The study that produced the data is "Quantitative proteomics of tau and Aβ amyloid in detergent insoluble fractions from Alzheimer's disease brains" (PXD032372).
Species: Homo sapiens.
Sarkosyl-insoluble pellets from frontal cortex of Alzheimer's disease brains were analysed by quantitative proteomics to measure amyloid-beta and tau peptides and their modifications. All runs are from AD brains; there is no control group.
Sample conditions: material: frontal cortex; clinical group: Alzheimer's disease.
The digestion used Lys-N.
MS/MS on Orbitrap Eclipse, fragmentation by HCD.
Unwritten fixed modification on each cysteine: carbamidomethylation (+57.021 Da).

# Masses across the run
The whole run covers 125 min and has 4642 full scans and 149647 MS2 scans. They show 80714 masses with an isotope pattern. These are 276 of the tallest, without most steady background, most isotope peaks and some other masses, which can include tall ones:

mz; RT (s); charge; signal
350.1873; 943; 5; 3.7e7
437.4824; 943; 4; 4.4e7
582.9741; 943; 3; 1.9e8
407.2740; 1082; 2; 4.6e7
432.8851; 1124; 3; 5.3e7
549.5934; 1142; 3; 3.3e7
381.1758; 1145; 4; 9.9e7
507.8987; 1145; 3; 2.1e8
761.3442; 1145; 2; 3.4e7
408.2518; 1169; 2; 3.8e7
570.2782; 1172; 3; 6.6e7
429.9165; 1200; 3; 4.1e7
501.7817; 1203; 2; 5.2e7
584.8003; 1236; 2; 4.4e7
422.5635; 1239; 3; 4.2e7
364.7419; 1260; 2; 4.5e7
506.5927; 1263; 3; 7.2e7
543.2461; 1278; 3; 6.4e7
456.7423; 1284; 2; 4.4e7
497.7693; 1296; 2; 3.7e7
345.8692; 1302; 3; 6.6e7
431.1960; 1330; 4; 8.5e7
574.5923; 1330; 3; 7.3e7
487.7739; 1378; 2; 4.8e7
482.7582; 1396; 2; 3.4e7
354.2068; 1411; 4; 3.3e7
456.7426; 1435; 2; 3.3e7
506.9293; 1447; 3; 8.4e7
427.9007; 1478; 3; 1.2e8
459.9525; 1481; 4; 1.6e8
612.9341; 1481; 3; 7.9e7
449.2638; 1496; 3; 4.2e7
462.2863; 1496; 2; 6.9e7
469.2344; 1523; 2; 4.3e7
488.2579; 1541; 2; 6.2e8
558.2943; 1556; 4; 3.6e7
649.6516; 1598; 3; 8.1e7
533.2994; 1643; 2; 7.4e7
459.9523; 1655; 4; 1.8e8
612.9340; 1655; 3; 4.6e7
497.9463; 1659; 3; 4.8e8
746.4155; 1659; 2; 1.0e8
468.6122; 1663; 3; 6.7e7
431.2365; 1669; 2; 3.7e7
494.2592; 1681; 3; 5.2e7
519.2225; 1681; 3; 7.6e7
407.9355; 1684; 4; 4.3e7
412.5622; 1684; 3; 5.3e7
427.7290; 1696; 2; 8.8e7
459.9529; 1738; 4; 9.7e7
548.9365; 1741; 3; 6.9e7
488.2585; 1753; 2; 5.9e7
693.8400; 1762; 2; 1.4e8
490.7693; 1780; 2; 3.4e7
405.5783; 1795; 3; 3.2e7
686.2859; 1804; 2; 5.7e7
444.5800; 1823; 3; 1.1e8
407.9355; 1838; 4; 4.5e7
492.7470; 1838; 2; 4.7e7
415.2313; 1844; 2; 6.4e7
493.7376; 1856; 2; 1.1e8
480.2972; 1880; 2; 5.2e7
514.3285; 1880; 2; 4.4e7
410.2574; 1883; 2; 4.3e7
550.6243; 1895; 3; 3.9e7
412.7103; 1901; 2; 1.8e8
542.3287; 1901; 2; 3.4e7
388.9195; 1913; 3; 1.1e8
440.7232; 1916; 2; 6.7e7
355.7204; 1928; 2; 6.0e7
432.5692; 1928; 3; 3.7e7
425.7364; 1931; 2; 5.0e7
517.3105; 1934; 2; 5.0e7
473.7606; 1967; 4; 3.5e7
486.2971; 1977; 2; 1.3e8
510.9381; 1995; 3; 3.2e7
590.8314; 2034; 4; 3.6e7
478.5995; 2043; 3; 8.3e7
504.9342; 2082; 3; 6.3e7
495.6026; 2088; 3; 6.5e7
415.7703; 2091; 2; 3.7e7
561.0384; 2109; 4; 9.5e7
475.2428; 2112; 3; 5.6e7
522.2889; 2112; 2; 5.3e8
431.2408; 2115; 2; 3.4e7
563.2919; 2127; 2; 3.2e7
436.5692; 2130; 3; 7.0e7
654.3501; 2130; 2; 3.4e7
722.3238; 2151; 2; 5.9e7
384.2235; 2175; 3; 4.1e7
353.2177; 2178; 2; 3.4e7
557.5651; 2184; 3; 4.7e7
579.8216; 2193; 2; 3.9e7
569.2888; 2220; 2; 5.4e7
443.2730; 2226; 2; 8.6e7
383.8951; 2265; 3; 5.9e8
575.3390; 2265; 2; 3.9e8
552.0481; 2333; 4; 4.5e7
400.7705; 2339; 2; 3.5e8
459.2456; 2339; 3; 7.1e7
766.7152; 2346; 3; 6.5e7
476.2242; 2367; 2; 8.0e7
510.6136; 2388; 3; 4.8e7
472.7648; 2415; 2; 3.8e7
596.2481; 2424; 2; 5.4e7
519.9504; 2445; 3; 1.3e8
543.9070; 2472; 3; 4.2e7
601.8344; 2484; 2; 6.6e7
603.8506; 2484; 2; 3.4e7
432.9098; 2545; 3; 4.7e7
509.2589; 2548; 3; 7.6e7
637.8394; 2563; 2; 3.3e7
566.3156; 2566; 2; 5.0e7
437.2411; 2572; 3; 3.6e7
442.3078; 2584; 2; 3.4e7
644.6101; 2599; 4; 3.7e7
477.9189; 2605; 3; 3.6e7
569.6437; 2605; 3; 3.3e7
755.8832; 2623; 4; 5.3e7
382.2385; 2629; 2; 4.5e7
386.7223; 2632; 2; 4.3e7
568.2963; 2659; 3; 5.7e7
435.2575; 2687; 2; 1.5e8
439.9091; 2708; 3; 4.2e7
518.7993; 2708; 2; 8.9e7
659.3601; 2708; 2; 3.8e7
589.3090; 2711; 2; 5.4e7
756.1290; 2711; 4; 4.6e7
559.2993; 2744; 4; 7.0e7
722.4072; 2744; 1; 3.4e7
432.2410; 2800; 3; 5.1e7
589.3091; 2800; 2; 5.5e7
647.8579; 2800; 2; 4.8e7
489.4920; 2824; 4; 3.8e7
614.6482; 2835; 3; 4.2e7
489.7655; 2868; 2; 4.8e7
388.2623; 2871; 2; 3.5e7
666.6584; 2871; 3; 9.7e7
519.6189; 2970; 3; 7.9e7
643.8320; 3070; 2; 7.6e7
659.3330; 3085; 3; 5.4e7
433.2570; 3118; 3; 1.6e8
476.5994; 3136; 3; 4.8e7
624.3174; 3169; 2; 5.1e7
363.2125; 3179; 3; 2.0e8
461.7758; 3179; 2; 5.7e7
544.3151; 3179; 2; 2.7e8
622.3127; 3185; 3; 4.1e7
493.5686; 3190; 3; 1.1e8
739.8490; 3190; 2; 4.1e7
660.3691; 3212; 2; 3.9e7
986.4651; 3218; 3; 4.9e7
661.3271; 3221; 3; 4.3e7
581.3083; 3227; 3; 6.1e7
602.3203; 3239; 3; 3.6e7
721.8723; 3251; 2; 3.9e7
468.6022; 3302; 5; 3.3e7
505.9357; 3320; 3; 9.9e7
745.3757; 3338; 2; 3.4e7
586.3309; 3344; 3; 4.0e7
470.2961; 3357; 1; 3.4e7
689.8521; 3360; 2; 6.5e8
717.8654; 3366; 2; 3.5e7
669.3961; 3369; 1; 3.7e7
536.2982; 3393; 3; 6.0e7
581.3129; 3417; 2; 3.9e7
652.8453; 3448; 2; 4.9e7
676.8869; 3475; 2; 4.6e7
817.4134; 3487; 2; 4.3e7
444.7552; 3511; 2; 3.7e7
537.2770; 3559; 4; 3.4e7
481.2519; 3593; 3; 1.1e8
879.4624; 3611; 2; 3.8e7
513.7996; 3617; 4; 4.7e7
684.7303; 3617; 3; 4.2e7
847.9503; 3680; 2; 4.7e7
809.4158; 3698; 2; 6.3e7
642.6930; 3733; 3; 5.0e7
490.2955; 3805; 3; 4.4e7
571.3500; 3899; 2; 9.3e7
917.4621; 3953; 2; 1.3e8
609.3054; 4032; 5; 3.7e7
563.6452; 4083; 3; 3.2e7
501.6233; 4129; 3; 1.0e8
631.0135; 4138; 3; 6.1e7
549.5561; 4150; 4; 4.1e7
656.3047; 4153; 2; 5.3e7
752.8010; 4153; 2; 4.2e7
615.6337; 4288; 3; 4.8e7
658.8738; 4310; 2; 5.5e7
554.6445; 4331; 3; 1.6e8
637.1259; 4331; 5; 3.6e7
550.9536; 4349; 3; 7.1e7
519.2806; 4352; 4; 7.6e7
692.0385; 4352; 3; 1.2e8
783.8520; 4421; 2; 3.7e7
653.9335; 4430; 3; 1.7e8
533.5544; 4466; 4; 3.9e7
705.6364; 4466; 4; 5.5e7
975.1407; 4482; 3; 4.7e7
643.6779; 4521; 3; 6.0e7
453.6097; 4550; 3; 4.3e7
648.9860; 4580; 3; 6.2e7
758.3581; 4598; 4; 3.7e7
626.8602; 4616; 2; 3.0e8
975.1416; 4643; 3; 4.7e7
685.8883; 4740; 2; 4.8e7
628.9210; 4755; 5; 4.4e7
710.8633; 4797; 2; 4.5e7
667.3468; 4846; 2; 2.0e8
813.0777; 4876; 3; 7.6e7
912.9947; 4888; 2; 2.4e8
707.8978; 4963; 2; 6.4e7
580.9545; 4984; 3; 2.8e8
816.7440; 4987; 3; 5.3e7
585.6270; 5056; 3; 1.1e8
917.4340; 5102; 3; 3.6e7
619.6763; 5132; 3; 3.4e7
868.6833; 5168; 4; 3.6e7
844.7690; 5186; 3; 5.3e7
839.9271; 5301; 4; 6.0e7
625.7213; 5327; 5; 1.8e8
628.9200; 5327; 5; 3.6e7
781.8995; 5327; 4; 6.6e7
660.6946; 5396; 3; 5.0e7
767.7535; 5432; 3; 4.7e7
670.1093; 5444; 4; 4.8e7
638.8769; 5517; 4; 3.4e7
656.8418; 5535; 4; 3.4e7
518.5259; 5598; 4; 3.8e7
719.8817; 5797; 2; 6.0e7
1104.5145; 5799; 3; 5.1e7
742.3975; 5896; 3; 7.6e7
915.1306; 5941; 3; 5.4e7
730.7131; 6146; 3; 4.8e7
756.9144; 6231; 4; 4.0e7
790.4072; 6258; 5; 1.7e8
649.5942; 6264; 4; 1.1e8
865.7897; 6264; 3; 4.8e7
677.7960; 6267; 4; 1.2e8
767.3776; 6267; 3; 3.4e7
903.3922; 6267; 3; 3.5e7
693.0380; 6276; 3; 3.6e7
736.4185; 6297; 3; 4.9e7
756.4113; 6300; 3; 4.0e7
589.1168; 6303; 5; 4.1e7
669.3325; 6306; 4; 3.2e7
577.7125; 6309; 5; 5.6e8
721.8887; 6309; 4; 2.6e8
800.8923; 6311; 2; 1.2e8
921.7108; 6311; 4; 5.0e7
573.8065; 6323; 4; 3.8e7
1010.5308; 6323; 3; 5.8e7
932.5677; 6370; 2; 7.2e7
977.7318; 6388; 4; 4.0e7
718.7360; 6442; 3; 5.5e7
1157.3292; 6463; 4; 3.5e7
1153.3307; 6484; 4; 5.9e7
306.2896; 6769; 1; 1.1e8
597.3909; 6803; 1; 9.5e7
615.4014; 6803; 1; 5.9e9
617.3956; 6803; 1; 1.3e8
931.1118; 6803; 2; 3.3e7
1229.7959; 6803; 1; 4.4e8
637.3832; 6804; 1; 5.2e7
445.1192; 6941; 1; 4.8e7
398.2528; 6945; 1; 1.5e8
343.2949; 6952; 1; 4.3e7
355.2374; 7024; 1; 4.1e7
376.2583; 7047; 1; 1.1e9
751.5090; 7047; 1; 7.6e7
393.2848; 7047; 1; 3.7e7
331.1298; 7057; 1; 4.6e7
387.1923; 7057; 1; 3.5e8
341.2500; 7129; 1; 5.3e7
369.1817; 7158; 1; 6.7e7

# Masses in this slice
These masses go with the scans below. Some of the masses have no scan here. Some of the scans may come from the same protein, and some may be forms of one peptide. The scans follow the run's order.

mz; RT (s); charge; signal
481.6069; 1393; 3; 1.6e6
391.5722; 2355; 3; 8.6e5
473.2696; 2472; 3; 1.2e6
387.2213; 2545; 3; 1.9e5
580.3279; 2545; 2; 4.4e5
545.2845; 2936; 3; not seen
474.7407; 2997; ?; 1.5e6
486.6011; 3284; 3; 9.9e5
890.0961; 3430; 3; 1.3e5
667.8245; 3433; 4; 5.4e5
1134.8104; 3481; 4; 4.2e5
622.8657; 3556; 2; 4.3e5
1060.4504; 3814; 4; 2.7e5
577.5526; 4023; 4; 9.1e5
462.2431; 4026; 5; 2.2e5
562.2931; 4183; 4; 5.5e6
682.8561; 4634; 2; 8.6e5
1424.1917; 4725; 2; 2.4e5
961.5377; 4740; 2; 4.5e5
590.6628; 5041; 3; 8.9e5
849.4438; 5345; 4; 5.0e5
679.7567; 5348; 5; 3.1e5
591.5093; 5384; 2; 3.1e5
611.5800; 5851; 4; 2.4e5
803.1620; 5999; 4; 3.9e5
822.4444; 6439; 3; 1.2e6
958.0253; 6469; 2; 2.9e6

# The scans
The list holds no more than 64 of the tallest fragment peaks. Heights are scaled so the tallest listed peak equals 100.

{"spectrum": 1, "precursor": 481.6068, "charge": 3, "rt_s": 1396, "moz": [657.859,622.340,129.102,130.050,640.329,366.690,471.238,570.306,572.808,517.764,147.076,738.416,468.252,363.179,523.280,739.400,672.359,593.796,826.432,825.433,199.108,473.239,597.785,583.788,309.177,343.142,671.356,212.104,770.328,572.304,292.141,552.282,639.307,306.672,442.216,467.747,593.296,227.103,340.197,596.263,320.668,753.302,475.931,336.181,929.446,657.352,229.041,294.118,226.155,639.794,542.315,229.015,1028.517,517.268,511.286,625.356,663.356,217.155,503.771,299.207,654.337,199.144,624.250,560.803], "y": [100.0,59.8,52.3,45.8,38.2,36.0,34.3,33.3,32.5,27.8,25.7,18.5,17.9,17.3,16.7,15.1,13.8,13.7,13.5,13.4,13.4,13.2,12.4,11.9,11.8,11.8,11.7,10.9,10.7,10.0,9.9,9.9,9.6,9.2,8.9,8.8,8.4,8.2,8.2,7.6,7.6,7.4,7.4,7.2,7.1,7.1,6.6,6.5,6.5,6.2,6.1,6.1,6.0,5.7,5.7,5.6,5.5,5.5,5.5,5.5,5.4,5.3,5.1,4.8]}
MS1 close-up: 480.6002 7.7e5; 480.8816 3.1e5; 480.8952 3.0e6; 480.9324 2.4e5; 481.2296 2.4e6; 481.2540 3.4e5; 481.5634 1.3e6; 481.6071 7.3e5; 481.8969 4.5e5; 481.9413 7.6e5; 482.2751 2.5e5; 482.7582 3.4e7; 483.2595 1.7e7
Leading candidate: KAVVVVDDRGRATG
Match confidence: fairly confident, 90%
Source protein: Paraspeckle component 1 (PSPC1, Q8WXF1)
Fragment ions: 309.177 y6++, 366.690 y7++, 572.808 y11++, 622.340 y12++, 657.859 y13++, 299.207 b3+, 929.446 y9-NH3+, 1028.517 y10-NH3+, 625.356 b12-NH3++, 475.931 precursor-NH3+++
Probable co-eluting peptide: KPNMVTPGHACTQ (3+, m/z 480.90): 147.076 y1+, 226.155 b2+, 340.197 b3+, 471.238 b4+, 570.306 b5+, 671.356 b6+, 770.328 y7+, 825.433 b8+

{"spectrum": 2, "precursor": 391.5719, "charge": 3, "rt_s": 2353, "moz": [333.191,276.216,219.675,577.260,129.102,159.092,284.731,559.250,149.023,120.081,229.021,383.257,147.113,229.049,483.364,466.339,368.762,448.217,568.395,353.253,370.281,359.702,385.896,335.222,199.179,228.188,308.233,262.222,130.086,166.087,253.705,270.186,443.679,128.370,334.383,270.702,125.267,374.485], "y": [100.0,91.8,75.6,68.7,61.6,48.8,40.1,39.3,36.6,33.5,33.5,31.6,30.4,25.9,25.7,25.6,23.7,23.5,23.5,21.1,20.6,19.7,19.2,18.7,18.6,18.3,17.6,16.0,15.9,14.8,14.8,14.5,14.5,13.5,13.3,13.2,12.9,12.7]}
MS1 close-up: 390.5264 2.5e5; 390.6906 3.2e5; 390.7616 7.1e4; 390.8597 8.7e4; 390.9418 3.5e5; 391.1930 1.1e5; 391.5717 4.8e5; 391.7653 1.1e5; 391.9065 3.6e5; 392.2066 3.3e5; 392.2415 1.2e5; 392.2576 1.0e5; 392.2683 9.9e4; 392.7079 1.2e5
Leading candidate: KKILIEDWK
Match confidence: confident, 99%
Source protein: Glucosidase 2 subunit beta (PRKCSH, P14314)
Fragment ions: 147.113 y1+, 333.191 y2+, 448.217 y3+, 577.260 y4+, 129.102 b2++, 370.281 b3+, 483.364 b4+, 130.086 y1-NH3+, 559.250 y4-H2O+, 353.253 b3-NH3+, 466.339 b4-NH3+, 385.896 precursor-NH3+++, 159.092 imm(W)

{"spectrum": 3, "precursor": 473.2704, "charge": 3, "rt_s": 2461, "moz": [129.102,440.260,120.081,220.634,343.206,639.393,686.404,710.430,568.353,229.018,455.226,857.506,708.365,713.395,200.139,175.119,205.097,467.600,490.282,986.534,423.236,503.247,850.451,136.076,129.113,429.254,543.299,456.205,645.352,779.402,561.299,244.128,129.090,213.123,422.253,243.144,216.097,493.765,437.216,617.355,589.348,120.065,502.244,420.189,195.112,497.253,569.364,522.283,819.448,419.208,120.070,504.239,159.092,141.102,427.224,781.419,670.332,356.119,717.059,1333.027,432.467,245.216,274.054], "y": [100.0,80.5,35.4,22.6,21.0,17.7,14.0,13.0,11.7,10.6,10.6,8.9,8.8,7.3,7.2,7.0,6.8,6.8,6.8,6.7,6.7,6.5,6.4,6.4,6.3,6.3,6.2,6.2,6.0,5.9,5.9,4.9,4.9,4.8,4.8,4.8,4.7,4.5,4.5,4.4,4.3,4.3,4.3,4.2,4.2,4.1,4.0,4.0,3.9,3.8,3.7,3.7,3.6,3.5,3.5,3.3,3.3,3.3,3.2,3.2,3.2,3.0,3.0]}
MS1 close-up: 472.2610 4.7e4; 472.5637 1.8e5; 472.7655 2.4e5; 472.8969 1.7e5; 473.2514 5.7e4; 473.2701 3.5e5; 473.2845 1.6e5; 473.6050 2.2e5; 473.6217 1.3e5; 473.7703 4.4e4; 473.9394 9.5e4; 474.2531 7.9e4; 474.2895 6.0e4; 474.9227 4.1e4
Leading candidate: KGFVEFAAKPPAR
Match confidence: confident, 99%
Source protein: Paraspeckle component 1 (PSPC1, Q8WXF1)
Fragment ions: 175.119 y1+, 343.206 y3+, 440.260 y4+, 220.634 y4++, 568.353 y5+, 639.393 y6+, 710.430 y7+, 857.506 y8+, 429.254 y8++, 986.534 y9+, 493.765 y9++, 543.299 y10++, 645.352 y12++, 561.299 b5+, 708.365 b6+, 779.402 b7+, 850.451 b8+, 422.253 y4-H2O+, 423.236 y4-NH3+, 467.600 precursor-NH3+++, 195.112 internal PP, 200.139 internal AK, 205.097 internal GF, 120.081 imm(F), 129.113 imm(R)

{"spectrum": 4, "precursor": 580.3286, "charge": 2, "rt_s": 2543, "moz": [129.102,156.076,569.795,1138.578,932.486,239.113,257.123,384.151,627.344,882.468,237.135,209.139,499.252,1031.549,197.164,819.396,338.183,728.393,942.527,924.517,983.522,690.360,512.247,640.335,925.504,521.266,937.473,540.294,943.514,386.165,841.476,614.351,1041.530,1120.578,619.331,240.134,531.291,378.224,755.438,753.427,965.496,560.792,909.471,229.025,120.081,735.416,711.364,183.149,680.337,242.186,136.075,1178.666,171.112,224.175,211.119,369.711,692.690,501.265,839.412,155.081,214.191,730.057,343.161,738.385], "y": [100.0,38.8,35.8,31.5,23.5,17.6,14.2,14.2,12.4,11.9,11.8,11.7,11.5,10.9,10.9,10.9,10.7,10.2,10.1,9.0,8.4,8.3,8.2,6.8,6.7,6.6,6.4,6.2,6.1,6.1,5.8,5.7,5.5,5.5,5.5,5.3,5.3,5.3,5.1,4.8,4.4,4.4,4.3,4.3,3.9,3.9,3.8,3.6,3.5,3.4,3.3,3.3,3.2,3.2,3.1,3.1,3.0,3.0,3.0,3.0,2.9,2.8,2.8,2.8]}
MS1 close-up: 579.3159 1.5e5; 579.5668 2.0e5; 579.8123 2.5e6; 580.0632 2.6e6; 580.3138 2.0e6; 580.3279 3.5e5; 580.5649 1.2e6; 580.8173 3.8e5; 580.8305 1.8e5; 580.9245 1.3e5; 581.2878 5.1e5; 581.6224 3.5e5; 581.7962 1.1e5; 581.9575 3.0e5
Leading candidate: KVLEGMEVVR
Match confidence: fairly confident, 85%
Source protein: Peptidyl-prolyl cis-trans isomerase B (PPIB, P23284)
Fragment ions: 690.360 y6+, 819.396 y7+, 932.486 y8+, 1031.549 y9+

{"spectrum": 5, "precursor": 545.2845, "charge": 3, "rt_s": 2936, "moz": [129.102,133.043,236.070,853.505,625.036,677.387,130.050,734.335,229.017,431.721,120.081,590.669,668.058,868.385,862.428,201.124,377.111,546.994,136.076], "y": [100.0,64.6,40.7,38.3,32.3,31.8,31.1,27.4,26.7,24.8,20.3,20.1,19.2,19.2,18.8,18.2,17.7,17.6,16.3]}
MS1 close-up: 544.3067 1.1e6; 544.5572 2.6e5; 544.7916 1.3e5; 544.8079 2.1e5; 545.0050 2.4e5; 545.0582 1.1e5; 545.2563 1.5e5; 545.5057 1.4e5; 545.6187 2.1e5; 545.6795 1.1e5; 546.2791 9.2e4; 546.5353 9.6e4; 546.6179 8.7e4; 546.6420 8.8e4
Leading candidate: not identified

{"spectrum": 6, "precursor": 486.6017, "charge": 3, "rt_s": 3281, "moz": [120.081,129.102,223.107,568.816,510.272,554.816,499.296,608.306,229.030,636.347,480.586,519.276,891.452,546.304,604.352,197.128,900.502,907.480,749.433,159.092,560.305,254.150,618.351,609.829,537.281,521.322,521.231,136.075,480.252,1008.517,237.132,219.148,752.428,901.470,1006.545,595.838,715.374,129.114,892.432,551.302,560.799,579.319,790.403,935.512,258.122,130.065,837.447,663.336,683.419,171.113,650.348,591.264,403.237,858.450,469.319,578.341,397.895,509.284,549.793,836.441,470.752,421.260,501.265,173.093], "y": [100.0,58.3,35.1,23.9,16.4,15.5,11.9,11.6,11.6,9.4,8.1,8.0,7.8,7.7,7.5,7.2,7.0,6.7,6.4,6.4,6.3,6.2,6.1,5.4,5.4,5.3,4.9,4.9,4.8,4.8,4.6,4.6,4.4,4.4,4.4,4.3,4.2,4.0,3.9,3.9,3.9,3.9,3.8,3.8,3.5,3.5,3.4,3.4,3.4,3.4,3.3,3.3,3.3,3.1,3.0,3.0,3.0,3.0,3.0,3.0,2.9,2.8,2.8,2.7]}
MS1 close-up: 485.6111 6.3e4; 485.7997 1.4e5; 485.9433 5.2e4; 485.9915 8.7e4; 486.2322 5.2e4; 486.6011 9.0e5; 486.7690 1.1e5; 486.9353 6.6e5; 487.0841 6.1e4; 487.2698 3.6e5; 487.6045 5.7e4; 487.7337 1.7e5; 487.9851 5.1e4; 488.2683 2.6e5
Leading candidate: KTAWLDGKHVVFG
Match confidence: confident, 99%
Source protein: Peptidyl-prolyl cis-trans isomerase B (PPIB, P23284)
Fragment ions: 223.107 y2+, 858.450 y8+, 579.319 y10++, 715.374 b6+, 900.502 b8+, 519.276 b9++, 568.816 b10++, 618.351 b11++, 403.237 y4-H2O+, 510.272 b9-H2O++, 560.305 b10-NH3++, 609.829 b11-NH3++, 173.093 internal TA, 120.081 imm(F), 159.092 imm(W)

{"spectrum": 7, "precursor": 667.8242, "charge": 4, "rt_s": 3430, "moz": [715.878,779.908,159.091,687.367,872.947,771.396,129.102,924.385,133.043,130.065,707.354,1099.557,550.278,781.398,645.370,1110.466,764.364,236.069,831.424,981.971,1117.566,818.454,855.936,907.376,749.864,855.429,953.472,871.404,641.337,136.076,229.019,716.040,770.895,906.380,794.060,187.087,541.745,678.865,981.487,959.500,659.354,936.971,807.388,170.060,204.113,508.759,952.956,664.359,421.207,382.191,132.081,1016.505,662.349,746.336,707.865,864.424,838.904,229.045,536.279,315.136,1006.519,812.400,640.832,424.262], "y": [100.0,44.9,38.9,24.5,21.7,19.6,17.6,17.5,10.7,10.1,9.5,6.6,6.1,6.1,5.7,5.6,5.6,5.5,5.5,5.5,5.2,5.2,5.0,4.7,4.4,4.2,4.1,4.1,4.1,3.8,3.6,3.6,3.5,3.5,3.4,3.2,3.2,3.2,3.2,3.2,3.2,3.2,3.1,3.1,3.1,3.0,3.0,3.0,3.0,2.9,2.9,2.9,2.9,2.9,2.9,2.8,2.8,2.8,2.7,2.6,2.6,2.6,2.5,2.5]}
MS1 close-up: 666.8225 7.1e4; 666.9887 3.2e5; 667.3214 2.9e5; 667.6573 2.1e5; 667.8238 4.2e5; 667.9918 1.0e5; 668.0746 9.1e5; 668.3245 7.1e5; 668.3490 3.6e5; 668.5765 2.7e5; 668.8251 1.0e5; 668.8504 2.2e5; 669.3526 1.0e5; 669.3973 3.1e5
Leading candidate: KYEQGTGCWQGPNRSTTVRLLCG
Match confidence: confident, 99%
Source protein: Glucosidase 2 subunit beta (PRKCSH, P14314)
Fragment ions: 236.069 y2+, 818.454 y7+, 687.367 y12++, 715.878 y13++, 779.908 y14++, 872.947 y15++, 952.956 y16++, 421.207 b3+, 924.385 b8+, 1110.466 b9+, 770.895 y14-H2O++, 771.396 y14-NH3++, 906.380 b8-H2O+, 133.043 imm(C(cam)), 136.076 imm(Y), 159.091 imm(W)

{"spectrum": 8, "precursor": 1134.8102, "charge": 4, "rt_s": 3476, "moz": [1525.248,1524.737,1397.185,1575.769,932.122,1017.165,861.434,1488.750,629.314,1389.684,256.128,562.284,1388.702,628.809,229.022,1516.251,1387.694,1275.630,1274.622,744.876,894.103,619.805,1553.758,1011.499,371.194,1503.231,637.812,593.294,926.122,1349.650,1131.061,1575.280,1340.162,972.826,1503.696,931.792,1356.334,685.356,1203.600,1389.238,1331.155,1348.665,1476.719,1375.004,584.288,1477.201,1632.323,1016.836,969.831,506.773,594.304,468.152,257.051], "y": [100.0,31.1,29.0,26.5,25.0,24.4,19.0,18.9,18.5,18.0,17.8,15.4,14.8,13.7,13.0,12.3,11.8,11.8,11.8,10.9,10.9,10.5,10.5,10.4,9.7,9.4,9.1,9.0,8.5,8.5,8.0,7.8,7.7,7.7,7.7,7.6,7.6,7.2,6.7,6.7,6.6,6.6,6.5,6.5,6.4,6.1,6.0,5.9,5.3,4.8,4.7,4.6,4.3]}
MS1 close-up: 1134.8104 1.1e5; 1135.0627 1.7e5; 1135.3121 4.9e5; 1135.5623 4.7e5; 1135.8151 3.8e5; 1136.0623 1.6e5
Leading candidate: MNTEAEQQLLHHARNGNAEEVRQLLETM(ox)ARNEVIADINC via the M+2 peak
Match confidence: doubtful, 20%
Not ruled out: M(ox)NTEAEQQLLHHARNGNAEEVRQLLETMARNEVIADINC via the M+2 peak - doubtful, 10%; MNTEAEQQLLHHARN(deam)GNAEEVRQLLETM(ox)ARNEVIADINC via the M+1 peak - doubtful, 10%
Source protein: Oxysterol-binding protein-related protein 1 (OSBPL1A, Q9BXW6), if the peptide is right
Fragment ions, taking the likeliest candidate: 1203.600 y10+, 1274.622 y11+, 637.812 y11++, 1131.061 y19++, 1516.251 y26++, 1503.696 b13+, 593.294 y10-H2O++, 628.809 y11-H2O++, 629.314 y11-H2O++ isotope, 1275.630 y11+ isotope

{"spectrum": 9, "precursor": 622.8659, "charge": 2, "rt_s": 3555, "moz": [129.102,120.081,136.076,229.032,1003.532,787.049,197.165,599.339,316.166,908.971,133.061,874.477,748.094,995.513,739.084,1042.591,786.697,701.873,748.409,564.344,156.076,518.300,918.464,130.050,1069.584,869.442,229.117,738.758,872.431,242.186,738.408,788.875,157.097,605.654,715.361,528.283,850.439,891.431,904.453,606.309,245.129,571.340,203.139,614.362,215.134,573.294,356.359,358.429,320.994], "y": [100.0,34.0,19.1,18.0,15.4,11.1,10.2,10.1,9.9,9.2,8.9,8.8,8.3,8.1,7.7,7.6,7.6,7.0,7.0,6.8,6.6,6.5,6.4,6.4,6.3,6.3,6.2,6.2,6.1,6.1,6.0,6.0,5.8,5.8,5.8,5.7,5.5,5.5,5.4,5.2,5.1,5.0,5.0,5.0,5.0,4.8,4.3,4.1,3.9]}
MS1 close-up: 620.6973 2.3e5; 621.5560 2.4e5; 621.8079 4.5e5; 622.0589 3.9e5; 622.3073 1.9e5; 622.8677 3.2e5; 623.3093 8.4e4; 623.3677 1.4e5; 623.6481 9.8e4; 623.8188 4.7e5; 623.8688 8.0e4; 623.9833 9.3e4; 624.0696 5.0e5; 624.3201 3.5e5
Leading candidate: KIEVEKPFAIA
Match confidence: fairly confident, 90%
Source protein: Peptidyl-prolyl cis-trans isomerase B (PPIB, P23284)
Fragment ions: 203.139 y2+, 518.300 y5+, 242.186 b2+, 599.339 b5+, 1042.591 b9+, 571.340 a5+, 120.081 imm(F)

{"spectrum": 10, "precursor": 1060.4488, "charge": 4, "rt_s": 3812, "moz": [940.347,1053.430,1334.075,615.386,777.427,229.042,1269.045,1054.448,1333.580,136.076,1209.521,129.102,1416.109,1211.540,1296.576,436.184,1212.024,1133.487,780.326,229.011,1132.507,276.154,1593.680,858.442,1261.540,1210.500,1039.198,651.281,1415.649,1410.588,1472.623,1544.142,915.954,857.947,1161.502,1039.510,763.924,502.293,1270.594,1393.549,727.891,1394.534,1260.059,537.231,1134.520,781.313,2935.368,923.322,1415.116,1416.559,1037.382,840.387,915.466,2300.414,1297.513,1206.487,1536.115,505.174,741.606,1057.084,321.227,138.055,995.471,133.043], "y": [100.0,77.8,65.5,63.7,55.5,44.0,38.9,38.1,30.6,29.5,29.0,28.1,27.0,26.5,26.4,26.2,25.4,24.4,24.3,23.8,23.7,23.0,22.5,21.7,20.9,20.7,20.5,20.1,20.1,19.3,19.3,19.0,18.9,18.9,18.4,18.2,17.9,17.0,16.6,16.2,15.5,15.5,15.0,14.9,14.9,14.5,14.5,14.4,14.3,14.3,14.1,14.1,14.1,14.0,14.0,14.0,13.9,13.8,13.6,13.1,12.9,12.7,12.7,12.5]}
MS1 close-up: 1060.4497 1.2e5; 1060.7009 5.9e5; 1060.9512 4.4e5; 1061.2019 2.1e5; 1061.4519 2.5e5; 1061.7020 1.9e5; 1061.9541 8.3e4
Leading candidate: KPLYIPSNRVNDGVCDCCDGTDEYNSGVICENTCKE
Match confidence: confident, 99%
Source protein: Glucosidase 2 subunit beta (PRKCSH, P14314)
Fragment ions: 276.154 y2+, 436.184 y3+, 537.231 y4+, 651.281 y5+, 780.326 y6+, 940.347 y7+, 1053.430 y8+, 1209.521 y10+, 1296.576 y11+, 1410.588 y12+, 502.293 b4+, 615.386 b5+, 727.891 b13++, 777.427 b14++, 1132.507 b19++, 1211.540 b21++, 1269.045 b22++, 1333.580 b23++, 1415.116 b24++, 1544.142 b27++, 1593.680 b28++, 923.322 y7-NH3+, 1393.549 y12-NH3+, 321.227 b3-H2O+, 1260.059 b22-H2O++, 505.174 internal CENT, 133.043 imm(C(cam)), 136.076 imm(Y), 1334.075 b23++ isotope

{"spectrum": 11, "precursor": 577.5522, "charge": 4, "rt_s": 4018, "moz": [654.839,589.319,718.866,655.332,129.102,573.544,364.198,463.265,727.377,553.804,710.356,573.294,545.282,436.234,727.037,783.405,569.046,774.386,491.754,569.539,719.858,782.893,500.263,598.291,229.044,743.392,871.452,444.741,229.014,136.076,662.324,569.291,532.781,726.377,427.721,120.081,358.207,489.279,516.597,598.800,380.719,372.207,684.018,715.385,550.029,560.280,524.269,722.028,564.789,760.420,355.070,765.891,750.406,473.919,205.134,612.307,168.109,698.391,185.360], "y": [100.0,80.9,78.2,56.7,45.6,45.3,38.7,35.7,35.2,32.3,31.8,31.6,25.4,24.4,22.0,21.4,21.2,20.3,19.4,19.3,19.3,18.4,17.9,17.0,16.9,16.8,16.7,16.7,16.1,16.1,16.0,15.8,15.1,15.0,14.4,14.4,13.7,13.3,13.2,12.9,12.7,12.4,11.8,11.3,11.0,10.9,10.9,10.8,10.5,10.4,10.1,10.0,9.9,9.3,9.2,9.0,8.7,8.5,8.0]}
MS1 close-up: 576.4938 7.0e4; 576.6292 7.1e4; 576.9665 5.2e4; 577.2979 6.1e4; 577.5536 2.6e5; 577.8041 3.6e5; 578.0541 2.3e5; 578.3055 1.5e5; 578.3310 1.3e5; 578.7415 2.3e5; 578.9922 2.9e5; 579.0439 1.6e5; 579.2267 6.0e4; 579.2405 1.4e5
Leading candidate: KERESLQQMAEVTREGFRL
Match confidence: confident, 99%
Source protein: Glucosidase 2 subunit beta (PRKCSH, P14314)
Fragment ions: 489.279 y8++, 553.804 y9++, 589.319 y10++, 654.839 y11++, 718.866 y12++, 782.893 y13++, 684.018 y17+++, 727.037 y18+++, 743.392 b6+, 372.207 b6++, 871.452 b7+, 436.234 b7++, 500.263 b8++, 765.891 b13++, 760.420 y6-NH3+, 545.282 y9-NH3++, 710.356 y12-NH3++, 774.386 y13-NH3++, 612.307 b5-H2O+, 726.377 b6-NH3+, 427.721 b7-NH3++, 491.754 b8-NH3++, 573.294 precursor-NH3++++, 120.081 imm(F), 573.544 precursor-NH3++++ isotope, 727.377 y18+++ isotope

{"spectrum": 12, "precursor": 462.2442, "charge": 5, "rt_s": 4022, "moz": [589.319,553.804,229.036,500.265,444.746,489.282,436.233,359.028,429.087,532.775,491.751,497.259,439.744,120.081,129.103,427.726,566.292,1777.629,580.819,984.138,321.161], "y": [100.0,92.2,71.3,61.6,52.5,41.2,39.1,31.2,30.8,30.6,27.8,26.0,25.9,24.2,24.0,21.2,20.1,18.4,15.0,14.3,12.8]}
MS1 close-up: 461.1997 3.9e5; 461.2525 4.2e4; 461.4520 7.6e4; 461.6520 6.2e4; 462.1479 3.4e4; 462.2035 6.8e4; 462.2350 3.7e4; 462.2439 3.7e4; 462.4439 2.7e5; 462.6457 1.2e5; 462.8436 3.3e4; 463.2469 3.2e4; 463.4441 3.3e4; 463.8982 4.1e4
The same neutral mass as scan 11, in a different charge state and at about the same time. Shared peaks include scan 11's b7++, b8++, y8++, y9++ and y10++.
Leading candidate: KERESLQQMAEVTREGFRL
Match confidence: fairly confident, 90%
Source protein: Glucosidase 2 subunit beta (PRKCSH, P14314)
Fragment ions: 439.744 y7++, 489.282 y8++, 553.804 y9++, 589.319 y10++, 436.233 b7++, 500.265 b8++, 427.726 b7-NH3++, 491.751 b8-NH3++, 120.081 imm(F)

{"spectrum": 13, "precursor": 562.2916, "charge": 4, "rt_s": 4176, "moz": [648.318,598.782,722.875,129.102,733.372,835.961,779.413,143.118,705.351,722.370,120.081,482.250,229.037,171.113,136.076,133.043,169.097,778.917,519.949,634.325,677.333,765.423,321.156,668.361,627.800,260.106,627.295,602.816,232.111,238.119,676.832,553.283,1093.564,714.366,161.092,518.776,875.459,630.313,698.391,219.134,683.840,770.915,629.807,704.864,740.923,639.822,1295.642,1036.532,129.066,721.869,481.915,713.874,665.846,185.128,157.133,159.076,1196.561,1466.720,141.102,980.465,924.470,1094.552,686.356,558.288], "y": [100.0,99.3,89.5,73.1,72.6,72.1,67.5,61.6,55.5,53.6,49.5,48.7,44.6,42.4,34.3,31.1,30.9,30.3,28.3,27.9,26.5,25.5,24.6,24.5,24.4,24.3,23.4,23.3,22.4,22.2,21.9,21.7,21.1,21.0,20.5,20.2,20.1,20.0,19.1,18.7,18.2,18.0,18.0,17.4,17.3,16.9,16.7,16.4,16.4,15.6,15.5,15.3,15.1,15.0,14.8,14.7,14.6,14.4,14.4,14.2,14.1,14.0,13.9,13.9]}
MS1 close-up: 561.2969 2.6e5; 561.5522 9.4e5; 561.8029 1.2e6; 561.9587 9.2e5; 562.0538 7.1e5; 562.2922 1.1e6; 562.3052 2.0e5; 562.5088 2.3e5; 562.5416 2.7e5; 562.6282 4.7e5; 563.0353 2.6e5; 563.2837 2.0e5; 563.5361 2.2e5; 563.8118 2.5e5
Leading candidate: KTVDNFVALATGEKGFGYKNS
Match confidence: fairly confident, 90%
Source protein: Peptidyl-prolyl cis-trans isomerase B (PPIB, P23284)
Fragment ions: 629.807 y12++, 686.356 y13++, 721.869 y14++, 558.288 b5+, 705.351 b6+, 875.459 b8+, 714.366 b20+++, 677.333 y13-H2O++, 120.081 imm(F), 136.076 imm(Y), 630.313 y12++ isotope

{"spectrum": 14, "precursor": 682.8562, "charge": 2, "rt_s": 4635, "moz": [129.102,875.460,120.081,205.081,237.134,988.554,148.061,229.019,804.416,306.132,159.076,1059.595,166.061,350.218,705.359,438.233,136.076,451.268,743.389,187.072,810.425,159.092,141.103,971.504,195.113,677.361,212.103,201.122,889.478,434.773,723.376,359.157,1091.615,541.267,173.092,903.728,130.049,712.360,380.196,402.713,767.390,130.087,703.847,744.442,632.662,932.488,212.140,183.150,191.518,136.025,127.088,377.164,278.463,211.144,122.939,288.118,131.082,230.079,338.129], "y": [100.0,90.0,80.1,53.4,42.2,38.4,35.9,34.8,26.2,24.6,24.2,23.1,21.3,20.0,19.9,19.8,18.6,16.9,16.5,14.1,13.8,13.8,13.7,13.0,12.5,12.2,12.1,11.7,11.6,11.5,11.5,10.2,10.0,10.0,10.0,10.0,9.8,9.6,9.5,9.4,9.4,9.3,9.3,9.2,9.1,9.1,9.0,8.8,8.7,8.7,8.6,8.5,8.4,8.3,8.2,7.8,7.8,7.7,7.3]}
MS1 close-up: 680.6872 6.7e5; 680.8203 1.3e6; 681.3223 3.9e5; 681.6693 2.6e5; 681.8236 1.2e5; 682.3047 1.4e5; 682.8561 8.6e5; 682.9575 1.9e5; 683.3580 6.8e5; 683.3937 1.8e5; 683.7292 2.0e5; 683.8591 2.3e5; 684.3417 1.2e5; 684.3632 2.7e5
Leading candidate: KTVDNFVALATGE
Match confidence: confident, 99%
Source protein: Peptidyl-prolyl cis-trans isomerase B (PPIB, P23284)
Fragment ions: 148.061 y1+, 205.081 y2+, 306.132 y3+, 377.164 y4+, 705.359 b6+, 804.416 b7+, 402.713 b7++, 875.460 b8+, 438.233 b8++, 988.554 b9+, 1059.595 b10+, 130.049 y1-H2O+, 187.072 y2-H2O+, 288.118 y3-H2O+, 359.157 y4-H2O+, 212.140 b2-H2O+, 541.267 b5-NH3+, 971.504 b9-NH3+, 677.361 a6+, 131.082 internal TG-CO, 159.076 internal TG, 173.092 internal AT, 201.122 internal TV, 120.081 imm(F)

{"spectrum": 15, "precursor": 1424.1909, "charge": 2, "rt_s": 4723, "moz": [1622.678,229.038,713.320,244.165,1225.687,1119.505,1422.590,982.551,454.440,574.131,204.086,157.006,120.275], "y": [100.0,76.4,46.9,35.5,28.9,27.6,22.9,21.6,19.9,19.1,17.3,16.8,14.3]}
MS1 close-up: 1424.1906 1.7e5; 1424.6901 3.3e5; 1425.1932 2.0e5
Leading candidate: (ac)-AEGERQPPPDSSEEAPPATQNFIIPK
Match confidence: tentative, 60%
Source protein: Serine/threonine-protein phosphatase 2A activator (PTPA, Q15257), if the peptide is right
Fragment ions: 244.165 y2+, 1225.687 y11+, 713.320 b6+, 1119.505 b10+, 1422.590 b13+, 1622.678 b15+

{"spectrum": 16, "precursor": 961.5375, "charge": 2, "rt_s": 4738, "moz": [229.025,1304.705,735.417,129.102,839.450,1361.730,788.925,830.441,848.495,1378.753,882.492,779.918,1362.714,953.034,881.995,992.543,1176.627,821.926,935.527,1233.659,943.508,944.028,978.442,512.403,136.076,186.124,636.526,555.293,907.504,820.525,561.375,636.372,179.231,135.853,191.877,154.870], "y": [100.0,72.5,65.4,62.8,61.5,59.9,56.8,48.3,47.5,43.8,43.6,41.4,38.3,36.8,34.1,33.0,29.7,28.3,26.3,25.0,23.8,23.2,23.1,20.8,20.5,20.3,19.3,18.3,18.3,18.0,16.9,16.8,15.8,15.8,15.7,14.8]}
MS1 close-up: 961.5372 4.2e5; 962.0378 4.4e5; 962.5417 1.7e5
Leading candidate: (ac)-SGPRPVVLSGPSGAGKSTLL
Match confidence: confident, 99%
Source protein: Guanylate kinase (GUK1, Q16774)
Fragment ions: 735.417 b7+, 848.495 b8+, 935.527 b9+, 992.543 b10+, 1176.627 b12+, 1233.659 b13+, 1304.705 b14+, 1361.730 b15+, 788.925 b17++, 839.450 b18++, 779.918 b17-H2O++, 830.441 b18-H2O++, 953.034 precursor-NH3++, 186.124 internal GK

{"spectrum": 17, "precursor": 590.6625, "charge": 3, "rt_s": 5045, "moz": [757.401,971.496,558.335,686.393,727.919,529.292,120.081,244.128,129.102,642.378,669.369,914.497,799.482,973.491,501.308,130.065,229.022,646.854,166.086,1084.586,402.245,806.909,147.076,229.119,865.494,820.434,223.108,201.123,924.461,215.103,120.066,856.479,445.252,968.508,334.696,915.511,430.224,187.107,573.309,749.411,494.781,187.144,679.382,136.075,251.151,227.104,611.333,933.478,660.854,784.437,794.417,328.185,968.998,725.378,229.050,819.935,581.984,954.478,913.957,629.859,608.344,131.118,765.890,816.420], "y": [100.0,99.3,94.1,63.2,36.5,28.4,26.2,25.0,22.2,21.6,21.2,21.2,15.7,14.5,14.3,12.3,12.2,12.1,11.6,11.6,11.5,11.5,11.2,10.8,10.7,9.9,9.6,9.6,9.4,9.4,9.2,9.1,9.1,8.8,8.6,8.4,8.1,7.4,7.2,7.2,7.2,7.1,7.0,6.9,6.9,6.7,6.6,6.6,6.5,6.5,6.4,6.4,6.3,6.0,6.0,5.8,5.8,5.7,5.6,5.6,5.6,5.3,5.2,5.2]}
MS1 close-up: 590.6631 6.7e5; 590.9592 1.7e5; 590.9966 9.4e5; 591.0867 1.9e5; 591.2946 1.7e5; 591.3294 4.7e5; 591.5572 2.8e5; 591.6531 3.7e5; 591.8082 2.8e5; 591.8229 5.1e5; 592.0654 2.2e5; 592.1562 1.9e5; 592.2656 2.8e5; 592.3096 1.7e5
Leading candidate: RICVLDVDLQGVRNI
Match confidence: confident, 99%
Source protein: Guanylate kinase (GUK1, Q16774)
Fragment ions: 402.245 y3+, 501.308 y4+, 558.335 y5+, 686.393 y6+, 799.482 y7+, 914.497 y8+, 430.224 b3+, 529.292 b4+, 642.378 b5+, 757.401 b6+, 856.479 b7+, 971.496 b8+, 1084.586 b9+, 819.935 b14++, 229.119 y2-NH3+, 669.369 y6-NH3+, 954.478 b8-NH3+, 187.107 internal DV-CO, 215.103 internal DV, 328.185 internal VLD, 820.434 b14++ isotope

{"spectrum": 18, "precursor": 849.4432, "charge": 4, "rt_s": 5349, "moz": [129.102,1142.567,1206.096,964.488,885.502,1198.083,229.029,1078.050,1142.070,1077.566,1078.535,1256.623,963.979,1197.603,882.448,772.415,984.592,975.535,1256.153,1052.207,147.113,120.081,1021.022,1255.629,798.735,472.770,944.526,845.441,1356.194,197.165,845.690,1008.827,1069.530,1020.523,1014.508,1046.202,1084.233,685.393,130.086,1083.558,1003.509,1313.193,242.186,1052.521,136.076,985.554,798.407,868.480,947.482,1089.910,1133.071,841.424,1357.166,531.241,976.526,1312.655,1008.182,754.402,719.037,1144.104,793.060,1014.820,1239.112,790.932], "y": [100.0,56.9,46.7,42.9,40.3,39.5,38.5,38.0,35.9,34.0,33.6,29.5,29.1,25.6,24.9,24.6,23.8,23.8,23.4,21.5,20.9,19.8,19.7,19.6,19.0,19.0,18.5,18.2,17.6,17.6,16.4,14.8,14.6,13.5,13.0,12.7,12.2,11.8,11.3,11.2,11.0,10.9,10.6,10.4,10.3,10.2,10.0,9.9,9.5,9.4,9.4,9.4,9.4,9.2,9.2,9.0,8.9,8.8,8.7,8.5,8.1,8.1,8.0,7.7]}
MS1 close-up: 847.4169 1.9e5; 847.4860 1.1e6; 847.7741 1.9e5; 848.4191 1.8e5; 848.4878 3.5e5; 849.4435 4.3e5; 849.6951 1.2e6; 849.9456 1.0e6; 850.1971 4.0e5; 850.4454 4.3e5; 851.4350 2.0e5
Leading candidate: KILSNESLVQENLYFQRCLDWNRDILK
Match confidence: confident, 99%
Source protein: Protein-arginine deiminase type-2 (PADI2, Q9Y2J8)
Fragment ions: 147.113 y1+, 944.526 y7+, 472.770 y7++, 882.448 y13++, 963.979 y14++, 1020.523 y15++, 1077.566 y16++, 1142.070 y17++, 1206.096 y18++, 1255.629 y19++, 242.186 b2+, 685.393 b6+, 772.415 b7+, 885.502 b8+, 1008.182 b24+++, 1083.558 b26+++, 129.102 y1-H2O+, 130.086 y1-NH3+, 1133.071 y17-H2O++, 1197.603 y18-NH3++, 754.402 b7-H2O+, 868.480 b8-NH3+, 120.081 imm(F), 136.076 imm(Y), 964.488 y14++ isotope, 1021.022 y15++ isotope, 1142.567 y17++ isotope

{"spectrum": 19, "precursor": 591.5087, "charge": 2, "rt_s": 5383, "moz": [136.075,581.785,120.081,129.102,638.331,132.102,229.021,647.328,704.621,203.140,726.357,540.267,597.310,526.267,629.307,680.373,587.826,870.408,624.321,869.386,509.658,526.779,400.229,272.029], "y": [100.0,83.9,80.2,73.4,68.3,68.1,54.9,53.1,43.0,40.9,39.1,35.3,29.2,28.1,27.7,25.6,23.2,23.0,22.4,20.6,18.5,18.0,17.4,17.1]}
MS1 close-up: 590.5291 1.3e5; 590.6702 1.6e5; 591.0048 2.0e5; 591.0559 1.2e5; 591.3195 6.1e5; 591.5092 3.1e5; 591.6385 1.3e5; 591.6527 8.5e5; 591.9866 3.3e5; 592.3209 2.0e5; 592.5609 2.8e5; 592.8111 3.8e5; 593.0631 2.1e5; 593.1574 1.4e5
Leading candidate: not identified

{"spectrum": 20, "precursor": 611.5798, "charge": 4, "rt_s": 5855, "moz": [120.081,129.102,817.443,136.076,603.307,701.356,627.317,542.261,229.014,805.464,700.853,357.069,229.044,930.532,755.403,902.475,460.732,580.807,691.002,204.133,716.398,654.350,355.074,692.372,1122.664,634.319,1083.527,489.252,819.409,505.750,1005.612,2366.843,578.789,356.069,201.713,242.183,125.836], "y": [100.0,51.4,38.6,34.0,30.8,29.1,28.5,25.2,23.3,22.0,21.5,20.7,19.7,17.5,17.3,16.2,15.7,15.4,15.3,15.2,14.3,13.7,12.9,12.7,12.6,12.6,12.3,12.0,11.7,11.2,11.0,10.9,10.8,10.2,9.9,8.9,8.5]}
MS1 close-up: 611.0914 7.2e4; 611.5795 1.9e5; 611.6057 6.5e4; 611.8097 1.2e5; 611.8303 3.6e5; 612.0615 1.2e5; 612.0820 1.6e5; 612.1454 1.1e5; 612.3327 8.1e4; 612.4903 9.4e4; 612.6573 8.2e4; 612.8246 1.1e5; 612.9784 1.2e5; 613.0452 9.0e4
Leading candidate: KRSQAYADYIGFILTLNEGVKG
Match confidence: fairly confident, 90%
Source protein: Serine/threonine-protein phosphatase 2A activator (PTPA, Q15257)
Fragment ions: 204.133 y2+, 603.307 y6+, 716.398 y7+, 817.443 y8+, 930.532 y9+, 460.732 b8++, 1083.527 b9+, 542.261 b9++, 627.317 b11++, 700.853 b12++, 120.081 imm(F), 136.076 imm(Y), 701.356 b12++ isotope

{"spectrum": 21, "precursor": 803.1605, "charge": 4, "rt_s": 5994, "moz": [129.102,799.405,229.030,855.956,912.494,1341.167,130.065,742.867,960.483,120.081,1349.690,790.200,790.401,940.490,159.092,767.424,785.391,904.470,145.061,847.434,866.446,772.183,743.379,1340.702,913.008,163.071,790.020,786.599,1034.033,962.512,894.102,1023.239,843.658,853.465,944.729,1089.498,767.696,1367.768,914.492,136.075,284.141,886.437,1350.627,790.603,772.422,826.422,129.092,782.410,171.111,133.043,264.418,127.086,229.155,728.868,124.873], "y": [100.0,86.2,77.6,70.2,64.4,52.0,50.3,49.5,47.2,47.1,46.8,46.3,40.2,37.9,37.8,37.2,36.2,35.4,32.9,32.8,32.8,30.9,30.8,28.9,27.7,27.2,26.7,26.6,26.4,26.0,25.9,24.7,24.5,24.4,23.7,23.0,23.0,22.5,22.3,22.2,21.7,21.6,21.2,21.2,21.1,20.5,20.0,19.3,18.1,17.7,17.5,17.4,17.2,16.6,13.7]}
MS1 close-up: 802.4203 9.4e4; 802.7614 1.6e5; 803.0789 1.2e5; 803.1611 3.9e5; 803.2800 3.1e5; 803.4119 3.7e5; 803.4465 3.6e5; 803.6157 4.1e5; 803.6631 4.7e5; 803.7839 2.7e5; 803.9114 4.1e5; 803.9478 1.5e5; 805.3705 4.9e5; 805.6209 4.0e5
Leading candidate: KKASWTWGPEGQGAILLVNCDRETPWLP
Match confidence: fairly confident, 90%
Source protein: Protein-arginine deiminase type-2 (PADI2, Q9Y2J8)
Fragment ions: 229.155 y2+, 129.102 b2++, 742.867 b14++, 799.405 b15++, 855.956 b16++, 912.494 b17++, 866.446 b23+++, 1349.690 b24++, 790.401 b15-H2O++, 847.434 b16-NH3++, 1341.167 b24-NH3++, 133.043 imm(C(cam)), 159.092 imm(W)

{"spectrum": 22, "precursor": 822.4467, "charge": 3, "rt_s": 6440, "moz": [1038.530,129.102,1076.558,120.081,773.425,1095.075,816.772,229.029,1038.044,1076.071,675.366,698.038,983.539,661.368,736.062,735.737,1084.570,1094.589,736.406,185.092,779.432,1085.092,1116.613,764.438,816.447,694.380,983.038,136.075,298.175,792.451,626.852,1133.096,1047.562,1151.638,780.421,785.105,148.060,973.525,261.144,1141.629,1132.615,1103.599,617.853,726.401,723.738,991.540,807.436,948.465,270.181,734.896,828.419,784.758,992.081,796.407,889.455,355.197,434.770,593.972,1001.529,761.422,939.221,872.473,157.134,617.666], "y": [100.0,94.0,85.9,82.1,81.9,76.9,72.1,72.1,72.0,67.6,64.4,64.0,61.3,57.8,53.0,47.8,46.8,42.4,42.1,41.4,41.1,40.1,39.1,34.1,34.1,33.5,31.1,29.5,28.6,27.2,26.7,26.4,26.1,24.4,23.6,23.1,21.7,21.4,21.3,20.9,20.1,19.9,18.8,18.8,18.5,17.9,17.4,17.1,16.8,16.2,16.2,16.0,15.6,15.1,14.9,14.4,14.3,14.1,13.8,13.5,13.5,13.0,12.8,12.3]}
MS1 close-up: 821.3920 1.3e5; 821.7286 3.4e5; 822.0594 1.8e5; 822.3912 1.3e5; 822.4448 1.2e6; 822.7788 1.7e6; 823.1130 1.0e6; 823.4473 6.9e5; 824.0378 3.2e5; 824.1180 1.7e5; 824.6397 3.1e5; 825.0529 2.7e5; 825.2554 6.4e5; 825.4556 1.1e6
Leading candidate: (ac)-AALGEPVRLERDICRAIELLE
Match confidence: fairly confident, 90%
Source protein: Protein lin-7 homolog C (LIN7C, Q9NUP9)
Fragment ions: 148.060 y1+, 261.144 y2+, 1116.613 y9+, 694.380 y11++, 991.540 y16++, 1084.570 y18++, 784.758 y20+++, 185.092 b2+, 298.175 b3+, 355.197 b4+, 617.853 b11++, 675.366 b12++, 983.038 y16-NH3++, 1047.562 y17-NH3++, 1076.071 y18-NH3++, 1132.615 y19-NH3++, 973.525 b17-NH3++, 1038.044 b18-NH3++, 1094.589 b19-NH3++, 270.181 a3+, 816.447 precursor-H2O+++, 816.772 precursor-NH3+++, 983.539 y16-NH3++ isotope

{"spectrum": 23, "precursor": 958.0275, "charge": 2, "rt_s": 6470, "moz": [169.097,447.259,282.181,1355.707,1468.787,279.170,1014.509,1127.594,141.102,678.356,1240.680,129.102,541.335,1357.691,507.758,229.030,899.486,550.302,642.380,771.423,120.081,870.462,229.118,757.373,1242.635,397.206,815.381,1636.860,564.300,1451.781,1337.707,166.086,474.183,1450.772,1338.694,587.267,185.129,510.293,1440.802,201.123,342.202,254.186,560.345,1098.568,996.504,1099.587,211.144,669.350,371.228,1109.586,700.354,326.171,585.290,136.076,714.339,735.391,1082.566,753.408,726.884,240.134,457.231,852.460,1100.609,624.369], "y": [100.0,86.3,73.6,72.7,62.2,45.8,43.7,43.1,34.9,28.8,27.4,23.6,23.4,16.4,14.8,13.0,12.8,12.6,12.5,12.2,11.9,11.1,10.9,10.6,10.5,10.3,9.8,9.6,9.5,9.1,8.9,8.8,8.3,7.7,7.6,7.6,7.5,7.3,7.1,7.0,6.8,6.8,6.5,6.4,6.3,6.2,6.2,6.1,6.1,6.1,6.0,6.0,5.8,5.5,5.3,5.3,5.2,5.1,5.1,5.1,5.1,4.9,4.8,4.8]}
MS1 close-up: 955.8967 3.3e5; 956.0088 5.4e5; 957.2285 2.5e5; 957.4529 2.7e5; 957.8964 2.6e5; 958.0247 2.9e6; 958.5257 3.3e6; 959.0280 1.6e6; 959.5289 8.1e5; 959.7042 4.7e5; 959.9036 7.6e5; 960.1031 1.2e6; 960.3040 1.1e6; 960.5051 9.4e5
Leading candidate: KELGLTEQDIIDLPALF
Match confidence: confident, 99%
Source protein: Protein-arginine deiminase type-2 (PADI2, Q9Y2J8)
Fragment ions: 166.086 y1+, 279.170 y2+, 447.259 y4+, 560.345 y5+, 371.228 b3+, 541.335 b5+, 642.380 b6+, 771.423 b7+, 899.486 b8+, 1014.509 b9+, 507.758 b9++, 1127.594 b10+, 564.300 b10++, 1240.680 b11+, 1355.707 b12+, 678.356 b12++, 1468.787 b13+, 1357.691 y12-NH3+, 240.134 b2-H2O+, 624.369 b6-H2O+, 753.408 b7-H2O+, 996.504 b9-H2O+, 1109.586 b10-H2O+, 669.350 b12-H2O++, 1450.772 b13-H2O+, 1440.802 a13+, 141.102 internal PA-CO, 169.097 internal PA, 185.129 internal AL, 201.123 internal DI-CO, 211.144 internal LP, 229.118 internal DI, 282.181 internal LPA, 326.171 internal DLP, 342.202 internal DII, 397.206 internal DLPA, 457.231 internal DIID, 474.183 internal TEQD, 120.081 imm(F), 1451.781 b13-H2O+ isotope

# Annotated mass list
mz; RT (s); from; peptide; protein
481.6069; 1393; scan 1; KAVVVVDDRGRATG; PSPC1
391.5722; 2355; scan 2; KKILIEDWK; PRKCSH
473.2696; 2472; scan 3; KGFVEFAAKPPAR; PSPC1
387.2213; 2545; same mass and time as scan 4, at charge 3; KVLEGMEVVR; PPIB
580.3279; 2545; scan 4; KVLEGMEVVR; PPIB
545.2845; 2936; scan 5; no label; -
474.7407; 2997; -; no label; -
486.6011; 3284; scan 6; KTAWLDGKHVVFG; PPIB
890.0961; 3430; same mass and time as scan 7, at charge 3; KYEQGTGCWQGPNRSTTVRLLCG; PRKCSH
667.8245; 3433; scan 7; KYEQGTGCWQGPNRSTTVRLLCG; PRKCSH
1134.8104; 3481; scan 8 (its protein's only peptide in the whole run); MNTEAEQQLLHHARNGNAEEVRQLLETM(ox)ARNEVIADINC via the M+2 peak (only a guess); OSBPL1A, if the peptide is right (rests on one peptide)
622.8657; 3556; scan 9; KIEVEKPFAIA; PPIB
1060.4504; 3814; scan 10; KPLYIPSNRVNDGVCDCCDGTDEYNSGVICENTCKE; PRKCSH
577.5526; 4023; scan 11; KERESLQQMAEVTREGFRL; PRKCSH
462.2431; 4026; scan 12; KERESLQQMAEVTREGFRL; PRKCSH
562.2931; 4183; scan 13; KTVDNFVALATGEKGFGYKNS; PPIB
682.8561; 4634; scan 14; KTVDNFVALATGE; PPIB
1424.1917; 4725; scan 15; (ac)-AEGERQPPPDSSEEAPPATQNFIIPK (uncertain); PTPA, if the peptide is right
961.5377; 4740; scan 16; (ac)-SGPRPVVLSGPSGAGKSTLL; GUK1
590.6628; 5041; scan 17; RICVLDVDLQGVRNI; GUK1
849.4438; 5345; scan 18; KILSNESLVQENLYFQRCLDWNRDILK; PADI2
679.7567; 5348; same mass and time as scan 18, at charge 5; KILSNESLVQENLYFQRCLDWNRDILK; PADI2
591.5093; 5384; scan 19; no label; -
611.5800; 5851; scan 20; KRSQAYADYIGFILTLNEGVKG; PTPA
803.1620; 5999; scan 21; KKASWTWGPEGQGAILLVNCDRETPWLP; PADI2
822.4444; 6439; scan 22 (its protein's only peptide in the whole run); (ac)-AALGEPVRLERDICRAIELLE; LIN7C (rests on one peptide)
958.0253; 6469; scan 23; KELGLTEQDIIDLPALF; PADI2

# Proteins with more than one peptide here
- Scans 1 and 3: 2 peptides of Paraspeckle component 1 (PSPC1, Q8WXF1). These scans cover residues 184-210 of its 523 residues.
- Scans 2, 7, 10, 11 and 12: 4 peptides of Glucosidase 2 subunit beta (PRKCSH, P14314). These scans cover residues 83-118, 122-149 and 464-486 of its 528 residues.
- Scans 4, 6, 9, 13 and 14: 5 peptides of Peptidyl-prolyl cis-trans isomerase B (PPIB, P23284). These scans cover residues 71-91, 158-180 and 204-214 of its 216 residues.
- Scans 16 and 17: 2 peptides of Guanylate kinase (GUK1, Q16774). These scans cover residues 2-21 and 96-110 of its 197 residues.
- Scans 18, 21 and 23: 3 peptides of Protein-arginine deiminase type-2 (PADI2, Q9Y2J8). These scans cover residues 136-163 and 530-573 of its 665 residues.